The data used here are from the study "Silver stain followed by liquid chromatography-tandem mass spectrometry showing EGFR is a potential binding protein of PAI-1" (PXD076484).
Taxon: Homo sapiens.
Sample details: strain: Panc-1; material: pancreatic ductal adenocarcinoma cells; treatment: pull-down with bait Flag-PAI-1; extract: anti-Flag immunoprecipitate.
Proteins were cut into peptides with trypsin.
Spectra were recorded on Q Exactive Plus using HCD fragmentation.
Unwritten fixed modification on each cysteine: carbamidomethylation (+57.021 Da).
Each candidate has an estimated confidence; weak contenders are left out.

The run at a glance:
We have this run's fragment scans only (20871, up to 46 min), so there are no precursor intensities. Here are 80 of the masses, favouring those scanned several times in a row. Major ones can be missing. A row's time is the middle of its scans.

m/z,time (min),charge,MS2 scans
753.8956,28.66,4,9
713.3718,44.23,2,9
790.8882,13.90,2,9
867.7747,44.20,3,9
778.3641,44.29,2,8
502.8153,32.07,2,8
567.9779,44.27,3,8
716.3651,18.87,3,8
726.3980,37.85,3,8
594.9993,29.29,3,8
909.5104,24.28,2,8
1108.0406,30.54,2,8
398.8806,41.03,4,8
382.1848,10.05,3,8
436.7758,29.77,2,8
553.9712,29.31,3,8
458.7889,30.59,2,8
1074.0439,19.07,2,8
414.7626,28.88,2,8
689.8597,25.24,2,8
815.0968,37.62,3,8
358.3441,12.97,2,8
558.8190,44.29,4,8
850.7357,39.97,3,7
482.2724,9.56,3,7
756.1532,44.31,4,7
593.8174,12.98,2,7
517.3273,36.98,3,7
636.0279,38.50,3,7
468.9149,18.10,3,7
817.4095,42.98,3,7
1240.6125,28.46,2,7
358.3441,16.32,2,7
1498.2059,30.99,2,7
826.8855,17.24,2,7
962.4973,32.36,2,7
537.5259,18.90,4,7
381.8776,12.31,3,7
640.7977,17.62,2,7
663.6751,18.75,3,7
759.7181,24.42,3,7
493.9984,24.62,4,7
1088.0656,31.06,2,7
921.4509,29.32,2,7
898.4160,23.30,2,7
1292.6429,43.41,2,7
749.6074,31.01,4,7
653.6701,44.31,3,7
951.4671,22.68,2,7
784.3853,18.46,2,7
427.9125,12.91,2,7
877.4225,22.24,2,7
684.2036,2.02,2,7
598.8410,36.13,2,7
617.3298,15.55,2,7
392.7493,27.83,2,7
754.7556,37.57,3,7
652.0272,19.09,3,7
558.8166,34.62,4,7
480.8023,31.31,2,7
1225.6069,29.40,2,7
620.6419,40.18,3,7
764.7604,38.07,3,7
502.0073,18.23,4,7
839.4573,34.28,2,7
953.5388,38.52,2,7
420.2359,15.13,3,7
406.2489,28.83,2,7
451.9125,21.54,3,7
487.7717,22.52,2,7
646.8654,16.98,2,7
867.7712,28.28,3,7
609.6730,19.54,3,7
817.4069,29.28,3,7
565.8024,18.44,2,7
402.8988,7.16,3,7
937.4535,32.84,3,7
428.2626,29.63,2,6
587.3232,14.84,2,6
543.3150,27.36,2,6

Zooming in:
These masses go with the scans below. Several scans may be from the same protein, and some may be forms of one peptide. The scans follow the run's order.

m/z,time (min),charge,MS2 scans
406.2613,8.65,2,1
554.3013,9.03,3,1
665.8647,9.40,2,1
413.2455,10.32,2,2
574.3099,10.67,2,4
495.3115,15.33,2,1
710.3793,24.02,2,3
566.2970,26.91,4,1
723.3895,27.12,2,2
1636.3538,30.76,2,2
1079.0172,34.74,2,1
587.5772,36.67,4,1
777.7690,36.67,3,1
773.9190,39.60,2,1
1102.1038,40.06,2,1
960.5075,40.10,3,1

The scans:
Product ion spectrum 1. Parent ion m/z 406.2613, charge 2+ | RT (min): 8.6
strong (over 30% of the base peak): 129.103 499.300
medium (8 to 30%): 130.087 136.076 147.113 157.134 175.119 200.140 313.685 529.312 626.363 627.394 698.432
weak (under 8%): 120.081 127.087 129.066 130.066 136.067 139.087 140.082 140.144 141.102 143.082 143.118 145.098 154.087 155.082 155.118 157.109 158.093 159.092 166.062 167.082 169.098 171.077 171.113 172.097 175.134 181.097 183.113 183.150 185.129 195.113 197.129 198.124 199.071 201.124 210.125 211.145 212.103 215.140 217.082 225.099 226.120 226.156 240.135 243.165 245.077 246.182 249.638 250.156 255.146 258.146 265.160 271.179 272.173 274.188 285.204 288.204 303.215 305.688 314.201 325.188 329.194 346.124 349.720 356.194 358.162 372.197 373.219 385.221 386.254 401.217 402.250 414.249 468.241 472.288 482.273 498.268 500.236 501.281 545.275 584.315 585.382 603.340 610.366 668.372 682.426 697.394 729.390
Peptide: LAKPNIR [confident, 99%]
From: Trifunctional enzyme subunit beta, mitochondrial (HADHB, P55084)
Fragment matches: 175.119: y1+, 288.204: y2+, 402.250: y3+, 499.300: y4+, 250.156: y4++, 627.394: y5+, 314.201: y5++, 698.432: y6+, 349.720: y6++, 185.129: b2+, 157.109: y1-H2O+, 158.093: y1-NH3+, 271.179: y2-NH3+, 385.221: y3-NH3+, 482.273: y4-NH3+, 610.366: y5-NH3+, 305.688: y5-NH3++, 197.129: b4-NH3++, 157.134: a2+, 325.188: internal PNI

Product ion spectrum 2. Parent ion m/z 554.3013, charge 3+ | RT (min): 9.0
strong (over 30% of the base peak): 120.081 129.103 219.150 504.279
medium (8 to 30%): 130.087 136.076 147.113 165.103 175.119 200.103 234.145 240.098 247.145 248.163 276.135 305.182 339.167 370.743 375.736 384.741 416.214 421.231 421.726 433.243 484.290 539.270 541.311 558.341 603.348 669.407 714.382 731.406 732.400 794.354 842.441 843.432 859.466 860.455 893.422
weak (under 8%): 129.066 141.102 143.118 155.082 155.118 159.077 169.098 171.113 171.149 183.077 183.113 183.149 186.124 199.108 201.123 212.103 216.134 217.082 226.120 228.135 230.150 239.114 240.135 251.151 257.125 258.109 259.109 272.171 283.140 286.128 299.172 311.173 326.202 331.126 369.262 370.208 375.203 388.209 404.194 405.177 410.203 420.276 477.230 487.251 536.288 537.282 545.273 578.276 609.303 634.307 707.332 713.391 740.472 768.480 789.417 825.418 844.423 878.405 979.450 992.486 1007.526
Peptide: RIVDGKVVSETNDTK [confident, 99%]
From: Keratin, type I cytoskeletal 18 (KRT18, P05783) (or a close relative)
Fragment matches: 147.113: y1+, 248.163: y2+, 477.230: y4+, 578.276: y5+, 707.332: y6+, 794.354: y7+, 893.422: y8+, 992.486: y9+, 369.262: b3+, 484.290: b4+, 541.311: b5+, 669.407: b6+, 768.480: b7+, 384.741: b7++, 129.103: y1-H2O+, 130.087: y1-NH3+, 230.150: y2-H2O+, 326.202: b6-H2O++, 375.736: b7-H2O++, 331.126: internal TND

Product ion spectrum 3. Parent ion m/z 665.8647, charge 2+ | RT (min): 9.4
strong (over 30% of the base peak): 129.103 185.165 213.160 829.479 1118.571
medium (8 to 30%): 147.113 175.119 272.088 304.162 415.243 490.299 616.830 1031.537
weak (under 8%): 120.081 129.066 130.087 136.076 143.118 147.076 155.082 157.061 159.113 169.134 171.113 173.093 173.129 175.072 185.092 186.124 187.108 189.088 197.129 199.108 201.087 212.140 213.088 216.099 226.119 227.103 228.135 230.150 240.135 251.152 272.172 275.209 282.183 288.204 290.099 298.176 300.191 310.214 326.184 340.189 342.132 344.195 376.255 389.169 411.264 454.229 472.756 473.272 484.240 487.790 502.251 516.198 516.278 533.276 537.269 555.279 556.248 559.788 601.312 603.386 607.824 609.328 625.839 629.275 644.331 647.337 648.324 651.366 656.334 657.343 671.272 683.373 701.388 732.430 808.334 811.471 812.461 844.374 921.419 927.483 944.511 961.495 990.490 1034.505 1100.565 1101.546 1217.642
Peptide: LVSSDPEINTKK [confident, 99%]
From: Nuclear migration protein nudC (NUDC, Q9Y266)
Fragment matches: 147.113: y1+, 275.209: y2+, 376.255: y3+, 490.299: y4+, 603.386: y5+, 732.430: y6+, 829.479: y7+, 415.243: y7++, 944.511: y8+, 472.756: y8++, 1031.537: y9+, 516.278: y9++, 1118.571: y10+, 559.788: y10++, 1217.642: y11+, 609.328: y11++, 213.160: b2+, 300.191: b3+, 502.251: b5+, 129.103: y1-H2O+, 130.087: y1-NH3+, 473.272: y4-NH3+, 811.471: y7-H2O+, 812.461: y7-NH3+, 927.483: y8-NH3+, 1100.565: y10-H2O+, 1101.546: y10-NH3+, 282.183: b3-H2O+, 484.240: b5-H2O+, 185.165: a2+, 147.076: internal SS-CO, 157.061: internal SS-H2O, 159.113: internal VS-CO, 175.072: internal SS, 185.092: internal DP-CO, 187.108: internal VS, 199.108: internal PE-CO, 212.140: internal TK-H2O, 213.088: internal DP, 216.099: internal NT, 227.103: internal PE, 228.135: internal IN, 230.150: internal TK, 272.088: internal SSD-H2O, 290.099: internal SSD, 326.184: internal NTK-H2O, 340.189: internal PEI, 342.132: internal DPE, 344.195: internal NTK, 389.169: internal VSSD, 454.229: internal PEIN, 555.279: internal PEINT, 683.373: internal PEINTK

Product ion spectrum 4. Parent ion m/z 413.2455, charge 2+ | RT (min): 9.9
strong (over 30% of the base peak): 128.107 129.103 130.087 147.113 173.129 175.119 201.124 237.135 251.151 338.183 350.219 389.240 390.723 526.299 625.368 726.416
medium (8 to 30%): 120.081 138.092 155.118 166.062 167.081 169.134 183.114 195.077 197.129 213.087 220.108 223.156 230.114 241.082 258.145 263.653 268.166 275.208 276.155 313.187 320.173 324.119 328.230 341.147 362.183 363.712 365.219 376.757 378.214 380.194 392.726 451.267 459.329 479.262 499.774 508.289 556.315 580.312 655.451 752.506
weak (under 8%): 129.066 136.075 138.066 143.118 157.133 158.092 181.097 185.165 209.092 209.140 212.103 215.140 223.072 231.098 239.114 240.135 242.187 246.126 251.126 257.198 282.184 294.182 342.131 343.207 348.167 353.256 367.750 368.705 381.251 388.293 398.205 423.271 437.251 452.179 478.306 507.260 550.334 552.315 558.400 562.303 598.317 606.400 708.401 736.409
Peptide: VTVHLEK [confident, 99%]
From: Nuclear migration protein nudC (NUDC, Q9Y266) (or a close relative)
Fragment matches: 147.113: y1+, 276.155: y2+, 389.240: y3+, 526.299: y4+, 263.653: y4++, 625.368: y5+, 313.187: y5++, 726.416: y6+, 363.712: y6++, 201.124: b2+, 437.251: b4+, 550.334: b5+, 129.103: y1-H2O+, 130.087: y1-NH3+, 258.145: y2-H2O+, 508.289: y4-H2O+, 708.401: y6-H2O+, 183.114: b2-H2O+, 282.184: b3-H2O+, 173.129: a2+, 320.173: internal TVH-H2O, 338.183: internal TVH, 350.219: internal VHL, 362.183: internal HLE-H2O, 380.194: internal HLE, 451.267: internal TVHL, 479.262: internal VHLE

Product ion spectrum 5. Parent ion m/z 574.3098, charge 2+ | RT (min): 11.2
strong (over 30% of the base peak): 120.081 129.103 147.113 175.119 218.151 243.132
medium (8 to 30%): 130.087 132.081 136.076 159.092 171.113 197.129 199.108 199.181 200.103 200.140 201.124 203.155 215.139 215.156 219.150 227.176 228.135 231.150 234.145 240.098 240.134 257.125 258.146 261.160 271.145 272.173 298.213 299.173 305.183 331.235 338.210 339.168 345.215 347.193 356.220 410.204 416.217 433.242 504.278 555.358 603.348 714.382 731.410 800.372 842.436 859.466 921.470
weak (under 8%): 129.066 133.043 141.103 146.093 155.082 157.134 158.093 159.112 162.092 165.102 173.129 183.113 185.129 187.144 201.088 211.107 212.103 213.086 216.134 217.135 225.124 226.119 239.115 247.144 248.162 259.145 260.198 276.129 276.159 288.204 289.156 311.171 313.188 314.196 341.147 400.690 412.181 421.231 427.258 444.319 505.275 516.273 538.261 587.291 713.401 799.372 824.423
Peptide: KANLCTLAEK [fairly confident, 90%]
From: Tumor necrosis factor receptor superfamily member 6 (FAS, P25445)
Fragment matches: 147.113: y1+, 276.159: y2+, 347.193: y3+, 200.140: b2+, 427.258: b4+, 587.291: b5+, 129.103: y1-H2O+, 130.087: y1-NH3+, 258.146: y2-H2O+, 183.113: b2-NH3+, 133.043: imm(C(cam))

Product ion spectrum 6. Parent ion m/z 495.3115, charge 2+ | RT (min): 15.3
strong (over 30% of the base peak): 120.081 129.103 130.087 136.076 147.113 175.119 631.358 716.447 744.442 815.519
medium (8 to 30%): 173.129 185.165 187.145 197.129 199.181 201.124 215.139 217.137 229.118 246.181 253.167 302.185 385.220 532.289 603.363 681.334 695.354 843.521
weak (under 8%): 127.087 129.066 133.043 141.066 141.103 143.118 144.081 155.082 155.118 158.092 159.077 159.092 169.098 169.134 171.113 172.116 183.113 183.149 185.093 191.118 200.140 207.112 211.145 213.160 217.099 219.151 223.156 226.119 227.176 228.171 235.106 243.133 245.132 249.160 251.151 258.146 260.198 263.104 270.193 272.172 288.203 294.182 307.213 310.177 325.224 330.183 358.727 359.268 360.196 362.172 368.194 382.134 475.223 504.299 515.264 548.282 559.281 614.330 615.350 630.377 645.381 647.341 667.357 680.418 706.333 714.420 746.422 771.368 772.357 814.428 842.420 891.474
Peptide: LRDFVLVK [confident, 99%]
From: Histone acetyltransferase type B catalytic subunit (HAT1, O14929)
Fragment matches: 147.113: y1+, 246.181: y2+, 359.268: y3+, 270.193: b2+, 385.220: b3+, 532.289: b4+, 631.358: b5+, 744.442: b6+, 129.103: y1-H2O+, 130.087: y1-NH3+, 228.171: y2-H2O+, 253.167: b2-NH3+, 368.194: b3-NH3+, 515.264: b4-NH3+, 614.330: b5-NH3+, 603.363: a5+, 716.447: a6+, 185.165: internal VL-CO, 213.160: internal VL, 263.104: internal DF, 362.172: internal DFV, 120.081: imm(F)

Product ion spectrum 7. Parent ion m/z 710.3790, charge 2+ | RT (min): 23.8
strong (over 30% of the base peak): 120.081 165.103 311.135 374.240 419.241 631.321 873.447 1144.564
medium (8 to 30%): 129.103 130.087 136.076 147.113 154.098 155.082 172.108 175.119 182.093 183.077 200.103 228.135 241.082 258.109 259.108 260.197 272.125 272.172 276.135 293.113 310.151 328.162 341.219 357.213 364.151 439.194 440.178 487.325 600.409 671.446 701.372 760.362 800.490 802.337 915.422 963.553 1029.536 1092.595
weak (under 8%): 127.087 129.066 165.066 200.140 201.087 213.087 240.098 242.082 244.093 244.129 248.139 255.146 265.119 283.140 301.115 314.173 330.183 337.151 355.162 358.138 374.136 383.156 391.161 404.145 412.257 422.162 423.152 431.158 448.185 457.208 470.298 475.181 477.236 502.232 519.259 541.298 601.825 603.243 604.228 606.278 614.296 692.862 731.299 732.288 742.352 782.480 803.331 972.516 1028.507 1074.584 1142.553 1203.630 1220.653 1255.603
Peptide: QAQEYEALLNIK [confident, 99%]
From: Keratin, type I cytoskeletal 18 (KRT18, P05783) (or a close relative)
Fragment matches: 147.113: y1+, 260.197: y2+, 374.240: y3+, 487.325: y4+, 600.409: y5+, 671.446: y6+, 800.490: y7+, 963.553: y8+, 1092.595: y9+, 1220.653: y10+, 200.103: b2+, 328.162: b3+, 457.208: b4+, 129.103: y1-H2O+, 130.087: y1-NH3+, 357.213: y3-NH3+, 470.298: y4-NH3+, 782.480: y7-H2O+, 1074.584: y9-H2O+, 1203.630: y10-NH3+, 601.825: y10-H2O++, 182.093: b2-H2O+, 183.077: b2-NH3+, 310.151: b3-H2O+, 311.135: b3-NH3+, 439.194: b4-H2O+, 440.178: b4-NH3+, 603.243: b5-NH3+, 731.299: b6-H2O+, 732.288: b6-NH3+, 802.337: b7-H2O+, 915.422: b8-H2O+, 1028.507: b9-H2O+, 1142.553: b10-H2O+, 172.108: a2+, 701.372: precursor-H2O++, 314.173: internal EAL, 341.219: internal LLN, 364.151: internal YEA, 412.257: internal ALLN, 477.236: internal YEAL, 136.076: imm(Y)

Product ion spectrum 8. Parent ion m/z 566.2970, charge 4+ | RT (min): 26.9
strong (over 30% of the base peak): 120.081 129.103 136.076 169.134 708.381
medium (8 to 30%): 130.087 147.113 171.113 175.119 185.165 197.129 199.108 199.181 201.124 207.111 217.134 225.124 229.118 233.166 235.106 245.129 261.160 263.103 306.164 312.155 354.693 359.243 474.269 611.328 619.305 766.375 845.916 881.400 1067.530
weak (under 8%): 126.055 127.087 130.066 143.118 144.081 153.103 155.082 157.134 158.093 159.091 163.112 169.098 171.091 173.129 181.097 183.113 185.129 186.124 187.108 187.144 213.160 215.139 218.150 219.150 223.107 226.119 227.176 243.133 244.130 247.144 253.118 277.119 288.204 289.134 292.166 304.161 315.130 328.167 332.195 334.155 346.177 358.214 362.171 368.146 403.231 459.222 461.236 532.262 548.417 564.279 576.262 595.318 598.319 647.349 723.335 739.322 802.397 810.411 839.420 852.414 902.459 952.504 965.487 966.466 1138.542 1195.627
Peptide: TPFLLSGTSYKDLMPHDLAR [confident, 99%]
From: Trifunctional enzyme subunit beta, mitochondrial (HADHB, P55084)
Fragment matches: 175.119: y1+, 359.243: y3+, 474.269: y4+, 611.328: y5+, 306.164: y5++, 708.381: y6+, 354.693: y6++, 839.420: y7+, 952.504: y8+, 802.397: y14++, 845.916: y15++, 564.279: y15+++, 902.459: y16++, 199.108: b2+, 346.177: b3+, 1195.627: b11+, 598.319: b11++, 158.093: y1-NH3+, 181.097: b2-H2O+, 328.167: b3-H2O+, 171.113: a2+, 358.214: internal PFL, 120.081: imm(F), 136.076: imm(Y)

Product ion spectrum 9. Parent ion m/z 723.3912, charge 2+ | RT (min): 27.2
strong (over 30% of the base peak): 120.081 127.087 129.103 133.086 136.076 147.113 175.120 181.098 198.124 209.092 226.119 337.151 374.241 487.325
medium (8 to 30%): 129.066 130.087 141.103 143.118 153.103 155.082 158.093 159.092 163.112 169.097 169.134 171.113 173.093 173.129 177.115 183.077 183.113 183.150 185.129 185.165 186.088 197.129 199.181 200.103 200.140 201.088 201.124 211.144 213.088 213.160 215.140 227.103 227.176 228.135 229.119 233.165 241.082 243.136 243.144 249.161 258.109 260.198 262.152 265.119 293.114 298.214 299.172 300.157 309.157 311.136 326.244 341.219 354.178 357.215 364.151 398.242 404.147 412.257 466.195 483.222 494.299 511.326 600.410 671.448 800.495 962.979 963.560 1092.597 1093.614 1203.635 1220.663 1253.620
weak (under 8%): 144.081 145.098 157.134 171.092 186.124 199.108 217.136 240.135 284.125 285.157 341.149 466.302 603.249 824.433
Relative to scan 7, this peptide measures about 26.02 Da heavier. Recurring here: scan 7's y3+, y4+, y5+, y6+, y7+, y8+, y9+ and y10+. Moved by the same mass: that scan's b3+ to 354.178, b4+ to 483.222.
Peptide: [Delta:H(2)C(2)]-QAQEYEALLNIK [fairly confident, 90%]
From: Keratin, type I cytoskeletal 18 (KRT18, P05783) (or a close relative)
Fragment matches: 147.113: y1+, 260.198: y2+, 374.241: y3+, 487.325: y4+, 600.410: y5+, 671.448: y6+, 800.495: y7+, 963.560: y8+, 1092.597: y9+, 1220.663: y10+, 155.082: b1+, 226.119: b2+, 354.178: b3+, 483.222: b4+, 129.103: y1-H2O+, 130.087: y1-NH3+, 357.215: y3-NH3+, 1203.635: y10-NH3+, 209.092: b2-NH3+, 337.151: b3-NH3+, 466.195: b4-NH3+, 127.087: a1+, 198.124: a2+, 157.134: internal AL-CO, 173.093: internal EA-CO, 183.077: internal EA-H2O, 185.129: internal AL, 199.181: internal LL-CO, 200.103: internal AQ, 200.140: internal LN-CO, 201.088: internal EA, 227.176: internal LL, 228.135: internal LN, 258.109: internal QE, 265.119: internal EY-CO, 293.114: internal EY, 298.214: internal ALL, 341.219: internal LLN, 364.151: internal YEA, 412.257: internal ALLN, 136.076: imm(Y)

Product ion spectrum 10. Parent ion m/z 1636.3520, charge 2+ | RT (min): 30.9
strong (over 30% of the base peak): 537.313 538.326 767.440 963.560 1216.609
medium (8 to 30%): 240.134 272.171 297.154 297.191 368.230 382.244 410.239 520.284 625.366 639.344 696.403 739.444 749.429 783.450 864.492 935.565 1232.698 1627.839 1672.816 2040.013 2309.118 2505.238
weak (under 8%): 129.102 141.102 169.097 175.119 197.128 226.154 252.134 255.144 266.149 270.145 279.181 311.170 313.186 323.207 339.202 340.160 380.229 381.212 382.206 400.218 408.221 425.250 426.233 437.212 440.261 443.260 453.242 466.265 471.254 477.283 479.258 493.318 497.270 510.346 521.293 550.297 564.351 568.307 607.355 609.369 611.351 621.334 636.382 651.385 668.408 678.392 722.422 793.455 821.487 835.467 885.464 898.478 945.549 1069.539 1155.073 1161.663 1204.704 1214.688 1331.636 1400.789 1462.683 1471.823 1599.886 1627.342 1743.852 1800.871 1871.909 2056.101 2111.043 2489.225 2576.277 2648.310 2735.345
Peptide: KPAAGLSAAPVPTAPAAGAPLMDFGNDFVPPAPR [confident, 99%]
From: Reticulon-4 (RTN4, Q9NQC3)
Fragment matches: 175.119: y1+, 272.171: y2+, 440.261: y4+, 537.313: y5+, 636.382: y6+, 783.450: y7+, 898.478: y8+, 1069.539: y10+, 1216.609: y11+, 1331.636: y12+, 1462.683: y13+, 1672.816: y15+, 1743.852: y16+, 1800.871: y17+, 1871.909: y18+, 2040.013: y20+, 2111.043: y21+, 2309.118: y23+, 1155.073: y23++, 2505.238: y25+, 2576.277: y26+, 226.154: b2+, 297.191: b3+, 368.230: b4+, 425.250: b5+, 625.366: b7+, 696.403: b8+, 767.440: b9+, 864.492: b10+, 963.560: b11+, 1161.663: b13+, 1232.698: b14+, 1400.789: b16+, 1471.823: b17+, 1599.886: b19+, 2056.101: b23+, 2489.225: b27+, 255.144: y2-NH3+, 520.284: y5-NH3+, 279.181: b3-H2O+, 408.221: b5-NH3+, 607.355: b7-H2O+, 678.392: b8-H2O+, 749.429: b9-H2O+, 945.549: b11-H2O+, 1214.688: b14-H2O+, 668.408: a8+, 739.444: a9+, 935.565: a11+, 1204.704: a14+, 1627.342: precursor-H2O++, 1627.839: precursor-NH3++, 141.102: internal PA-CO, 169.097: internal PA, 197.128: internal PV, 240.134: internal PAA, 252.134: internal PTA-H2O, 266.149: internal PPA, 270.145: internal PTA, 297.154: internal PAAG, 311.170: internal APAA, 313.186: internal AAGL, 339.202: internal AAPV, 410.239: internal PAAGL, 466.265: internal PVPTA, 497.270: internal PAAGLS

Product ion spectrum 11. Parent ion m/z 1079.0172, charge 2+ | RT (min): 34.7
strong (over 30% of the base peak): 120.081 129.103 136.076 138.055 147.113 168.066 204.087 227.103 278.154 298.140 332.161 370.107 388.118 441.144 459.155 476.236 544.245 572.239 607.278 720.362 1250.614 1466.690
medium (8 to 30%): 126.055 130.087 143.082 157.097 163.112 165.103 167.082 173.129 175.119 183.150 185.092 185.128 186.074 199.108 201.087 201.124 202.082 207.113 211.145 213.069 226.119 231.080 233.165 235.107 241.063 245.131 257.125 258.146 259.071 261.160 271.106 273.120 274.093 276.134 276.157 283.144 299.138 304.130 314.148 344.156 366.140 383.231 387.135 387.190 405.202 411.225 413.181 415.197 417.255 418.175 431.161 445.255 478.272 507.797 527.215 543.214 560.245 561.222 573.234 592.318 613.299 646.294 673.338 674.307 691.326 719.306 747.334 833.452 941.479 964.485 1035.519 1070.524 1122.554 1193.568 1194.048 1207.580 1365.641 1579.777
Peptide: AANSSFLTDGASAMLIMAEEK [confident, 99%]
From: Trifunctional enzyme subunit beta, mitochondrial (HADHB, P55084)
Fragment matches: 147.113: y1+, 276.157: y2+, 405.202: y3+, 476.236: y4+, 607.278: y5+, 720.362: y6+, 833.452: y7+, 964.485: y8+, 1035.519: y9+, 1122.554: y10+, 1250.614: y12+, 1365.641: y13+, 1466.690: y14+, 1579.777: y15+, 143.082: b2+, 257.125: b3+, 344.156: b4+, 129.103: y1-H2O+, 130.087: y1-NH3+, 258.146: y2-H2O+, 387.190: y3-H2O+, 413.181: b5-H2O+, 560.245: b6-H2O+, 673.338: b7-H2O+, 273.120: internal ANS, 120.081: imm(F)

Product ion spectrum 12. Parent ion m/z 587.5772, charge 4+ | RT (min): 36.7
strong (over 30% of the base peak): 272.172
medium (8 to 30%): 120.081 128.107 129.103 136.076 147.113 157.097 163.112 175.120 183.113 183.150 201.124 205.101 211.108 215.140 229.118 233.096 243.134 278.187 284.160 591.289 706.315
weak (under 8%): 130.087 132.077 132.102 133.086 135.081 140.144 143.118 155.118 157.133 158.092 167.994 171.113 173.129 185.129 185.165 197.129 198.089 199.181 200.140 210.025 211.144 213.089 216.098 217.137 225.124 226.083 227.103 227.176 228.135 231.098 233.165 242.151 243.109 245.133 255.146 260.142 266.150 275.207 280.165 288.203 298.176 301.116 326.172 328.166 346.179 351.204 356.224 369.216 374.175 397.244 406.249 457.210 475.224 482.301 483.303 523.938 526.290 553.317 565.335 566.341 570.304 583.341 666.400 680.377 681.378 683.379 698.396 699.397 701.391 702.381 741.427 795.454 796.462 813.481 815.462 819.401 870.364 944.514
Peptide: [Acetyl]-LQLETEIEALKEELLFMKK [tentative, 40%]; or none of these [tentative, 60%]
From: Keratin, type I cytoskeletal 18 (KRT18, P05783) (or a close relative), if the peptide is right
Fragment matches: 147.113: y1+, 275.207: y2+, 406.249: y3+, 553.317: y4+, 666.400: y5+, 583.341: y9++, 796.462: y13++, 284.160: b2+, 397.244: b3+, 526.290: b4+, 129.103: y1-H2O+, 130.087: y1-NH3+, 266.150: b2-H2O+, 128.107: a1+, 120.081: imm(F)

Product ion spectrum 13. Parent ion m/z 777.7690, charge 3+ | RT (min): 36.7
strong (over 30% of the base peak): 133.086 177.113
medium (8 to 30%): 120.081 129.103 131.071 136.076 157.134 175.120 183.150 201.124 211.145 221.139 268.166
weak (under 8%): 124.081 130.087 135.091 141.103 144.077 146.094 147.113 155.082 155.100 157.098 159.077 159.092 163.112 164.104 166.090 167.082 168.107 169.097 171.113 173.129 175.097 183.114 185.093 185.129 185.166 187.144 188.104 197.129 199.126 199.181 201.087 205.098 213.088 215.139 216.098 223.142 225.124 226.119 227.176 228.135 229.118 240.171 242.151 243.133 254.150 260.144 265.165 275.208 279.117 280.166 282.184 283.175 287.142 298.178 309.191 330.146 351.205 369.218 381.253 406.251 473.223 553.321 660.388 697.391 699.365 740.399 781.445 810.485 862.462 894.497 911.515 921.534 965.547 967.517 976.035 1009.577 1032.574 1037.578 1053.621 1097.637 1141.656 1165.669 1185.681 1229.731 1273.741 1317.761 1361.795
Peptide: [Delta:H(2)C(2)]-LQLETEIEALKEELLFMKK [leaning, 70%]; or none of these [doubtful, 30%]
From: Keratin, type I cytoskeletal 18 (KRT18, P05783) (or a close relative), if the peptide is right
Fragment matches: 147.113: y1+, 275.208: y2+, 406.251: y3+, 553.321: y4+, 1037.578: y8+, 1165.669: y9+, 911.515: y15++, 976.035: y16++, 1032.574: y17++, 268.166: b2+, 381.253: b3+, 129.103: y1-H2O+, 130.087: y1-NH3+, 967.517: y16-NH3++, 240.171: a2+, 120.081: imm(F)

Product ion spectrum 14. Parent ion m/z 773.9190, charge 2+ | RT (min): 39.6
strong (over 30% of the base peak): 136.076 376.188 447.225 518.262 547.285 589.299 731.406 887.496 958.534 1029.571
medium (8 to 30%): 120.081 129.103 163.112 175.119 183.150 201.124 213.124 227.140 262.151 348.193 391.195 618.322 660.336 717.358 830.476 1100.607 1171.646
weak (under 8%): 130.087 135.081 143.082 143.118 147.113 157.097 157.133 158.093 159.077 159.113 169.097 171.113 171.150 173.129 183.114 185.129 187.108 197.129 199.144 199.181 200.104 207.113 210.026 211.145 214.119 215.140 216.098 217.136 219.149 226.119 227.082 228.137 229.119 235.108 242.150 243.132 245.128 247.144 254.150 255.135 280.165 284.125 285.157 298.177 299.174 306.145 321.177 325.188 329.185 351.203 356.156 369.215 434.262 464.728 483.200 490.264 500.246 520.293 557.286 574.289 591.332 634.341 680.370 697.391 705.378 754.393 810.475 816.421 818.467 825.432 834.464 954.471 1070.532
Peptide: [Acetyl]-GLYAAAAGVLAGVESR [confident, 99%]
From: 28S rRNA (cytosine-C(5))-methyltransferase (NSUN5, Q96P11)
Fragment matches: 175.119: y1+, 262.151: y2+, 391.195: y3+, 490.264: y4+, 547.285: y5+, 618.322: y6+, 731.406: y7+, 830.476: y8+, 887.496: y9+, 958.534: y10+, 1029.571: y11+, 1100.607: y12+, 1171.646: y13+, 213.124: b2+, 376.188: b3+, 447.225: b4+, 518.262: b5+, 589.299: b6+, 660.336: b7+, 717.358: b8+, 816.421: b9+, 158.093: y1-NH3+, 245.128: y2-NH3+, 500.246: b5-H2O+, 185.129: a2+, 348.193: a3+, 129.103: internal GV-CO, 143.082: internal AA, 157.097: internal GV, 200.104: internal AAG, 201.124: internal VE-CO, 207.113: internal YA-CO, 214.119: internal AAA, 228.137: internal AGV, 229.119: internal VE, 235.108: internal YA, 242.150: internal LAG, 285.157: internal AAAA, 299.174: internal AAGV, 306.145: internal YAA, 136.076: imm(Y)

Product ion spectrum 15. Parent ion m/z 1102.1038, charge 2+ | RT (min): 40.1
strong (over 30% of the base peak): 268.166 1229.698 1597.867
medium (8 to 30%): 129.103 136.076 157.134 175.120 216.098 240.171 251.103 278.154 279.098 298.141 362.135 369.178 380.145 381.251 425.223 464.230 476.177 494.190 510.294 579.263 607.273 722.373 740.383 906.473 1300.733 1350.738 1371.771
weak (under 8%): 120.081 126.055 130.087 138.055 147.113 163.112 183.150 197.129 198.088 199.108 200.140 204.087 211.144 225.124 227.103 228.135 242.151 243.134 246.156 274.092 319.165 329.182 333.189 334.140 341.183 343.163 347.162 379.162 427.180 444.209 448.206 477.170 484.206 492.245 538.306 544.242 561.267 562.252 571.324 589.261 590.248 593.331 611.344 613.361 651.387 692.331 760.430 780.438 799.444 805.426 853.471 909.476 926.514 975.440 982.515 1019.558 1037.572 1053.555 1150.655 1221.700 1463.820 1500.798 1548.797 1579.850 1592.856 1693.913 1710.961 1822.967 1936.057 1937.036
Peptide: [Delta:H(2)C(2)]-LQLETEIEALKEELLFMK [fairly confident, 90%]
From: Keratin, type I cytoskeletal 18 (KRT18, P05783) (or a close relative)
Fragment matches: 147.113: y1+, 278.154: y2+, 425.223: y3+, 538.306: y4+, 651.387: y5+, 780.438: y6+, 909.476: y7+, 1037.572: y8+, 1150.655: y9+, 1221.700: y10+, 1350.738: y11+, 1463.820: y12+, 1592.856: y13+, 1693.913: y14+, 1822.967: y15+, 1936.057: y16+, 268.166: b2+, 381.251: b3+, 510.294: b4+, 611.344: b5+, 740.383: b6+, 853.471: b7+, 982.515: b8+, 1053.555: b9+, 129.103: y1-H2O+, 130.087: y1-NH3+, 1019.558: y8-H2O+, 593.331: b5-H2O+, 722.373: b6-H2O+, 240.171: a2+, 120.081: imm(F)

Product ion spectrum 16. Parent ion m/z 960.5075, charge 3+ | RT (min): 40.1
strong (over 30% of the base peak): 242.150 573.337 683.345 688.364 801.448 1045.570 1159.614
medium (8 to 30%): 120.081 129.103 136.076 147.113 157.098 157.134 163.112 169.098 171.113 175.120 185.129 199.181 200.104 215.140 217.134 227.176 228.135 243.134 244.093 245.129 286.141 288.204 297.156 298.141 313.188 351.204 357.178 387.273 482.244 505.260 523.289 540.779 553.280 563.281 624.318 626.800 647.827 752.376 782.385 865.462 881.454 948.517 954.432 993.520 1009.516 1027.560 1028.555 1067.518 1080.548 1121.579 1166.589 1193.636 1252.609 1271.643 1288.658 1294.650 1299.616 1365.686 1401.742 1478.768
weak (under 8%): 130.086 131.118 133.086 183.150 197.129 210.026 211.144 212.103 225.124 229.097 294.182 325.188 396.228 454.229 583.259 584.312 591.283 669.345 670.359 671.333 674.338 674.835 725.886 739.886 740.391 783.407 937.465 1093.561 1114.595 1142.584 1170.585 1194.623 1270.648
Peptide: LGDPAEYAHLVQAIIENPFLN[Deamidated]GEVIR [confident, 99%]
From: 3-hydroxyacyl-CoA dehydrogenase type-2 (HSD17B10, Q99714)
Fragment matches: 175.120: y1+, 288.204: y2+, 387.273: y3+, 573.337: y5+, 688.364: y6+, 801.448: y7+, 948.517: y8+, 1045.570: y9+, 523.289: y9++, 1159.614: y10+, 1288.658: y11+, 1401.742: y12+, 865.462: y23+++, 171.113: b2+, 286.141: b3+, 454.229: b5+, 954.432: b9+, 1067.518: b10+, 1166.589: b11+, 1294.650: b12+, 647.827: b12++, 1365.686: b13+, 683.345: b13++, 1478.768: b14+, 739.886: b14++, 670.359: y6-H2O+, 671.333: y6-NH3+, 1027.560: y9-H2O+, 1142.584: y10-NH3+, 1270.648: y11-H2O+, 674.338: b13-H2O++, 674.835: b13-NH3++, 157.134: internal AI-CO, 169.098: internal PA, 185.129: internal AI, 199.181: internal II-CO, 200.104: internal QA, 212.103: internal NP, 215.140: internal IE-CO, 217.134: internal PF-CO, 225.124: internal IE-H2O, 227.176: internal II, 228.135: internal VQ, 243.134: internal IE, 244.093: internal EN, 245.129: internal PF, 298.141: internal PAE, 313.188: internal QAI, 357.178: internal IEN, 120.081: imm(F), 136.076: imm(Y), 740.391: b14++ isotope, 1028.555: y9-H2O+ isotope, 1271.643: y11-H2O+ isotope

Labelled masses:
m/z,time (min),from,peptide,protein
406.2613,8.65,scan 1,LAKPNIR,HADHB
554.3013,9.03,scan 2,RIVDGKVVSETNDTK,KRT18 (or a close relative)
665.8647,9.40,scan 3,LVSSDPEINTKK,NUDC
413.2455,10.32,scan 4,VTVHLEK,NUDC (or a close relative)
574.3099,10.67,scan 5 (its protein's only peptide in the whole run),KANLCTLAEK,FAS (rests on one peptide)
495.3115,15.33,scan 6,LRDFVLVK,HAT1
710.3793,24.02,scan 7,QAQEYEALLNIK,KRT18 (or a close relative)
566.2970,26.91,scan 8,TPFLLSGTSYKDLMPHDLAR,HADHB
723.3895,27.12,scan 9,[Delta:H(2)C(2)]-QAQEYEALLNIK,KRT18 (or a close relative)
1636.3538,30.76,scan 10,KPAAGLSAAPVPTAPAAGAPLMDFGNDFVPPAPR,RTN4
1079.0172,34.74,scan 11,AANSSFLTDGASAMLIMAEEK,HADHB
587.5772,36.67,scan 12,[Acetyl]-LQLETEIEALKEELLFMKK (only a guess),"KRT18 (or a close relative), if the peptide is right"
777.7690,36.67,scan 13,[Delta:H(2)C(2)]-LQLETEIEALKEELLFMKK (uncertain),"KRT18 (or a close relative), if the peptide is right"
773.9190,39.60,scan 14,[Acetyl]-GLYAAAAGVLAGVESR,NSUN5
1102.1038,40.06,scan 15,[Delta:H(2)C(2)]-LQLETEIEALKEELLFMK,KRT18 (or a close relative)
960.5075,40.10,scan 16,LGDPAEYAHLVQAIIENPFLN[Deamidated]GEVIR,HSD17B10

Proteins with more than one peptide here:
- Scans 1, 8 and 11: 3 peptides of Trifunctional enzyme subunit beta, mitochondrial (HADHB, P55084). These scans cover residues 46-52, 62-81 and 305-325 of its 474 residues.
- Scans 2, 7, 9 and 15: 3 peptides of Keratin, type I cytoskeletal 18 (KRT18, P05783). These scans cover residues 197-214, 359-370 and 412-426 of its 430 residues. Scans 12 and 13 may belong here too.
- Scans 3 and 4: 2 peptides of Nuclear migration protein nudC (NUDC, Q9Y266). These scans cover residues 241-247 and 257-268 of its 331 residues. 1 of the peptides could also come from a close relative.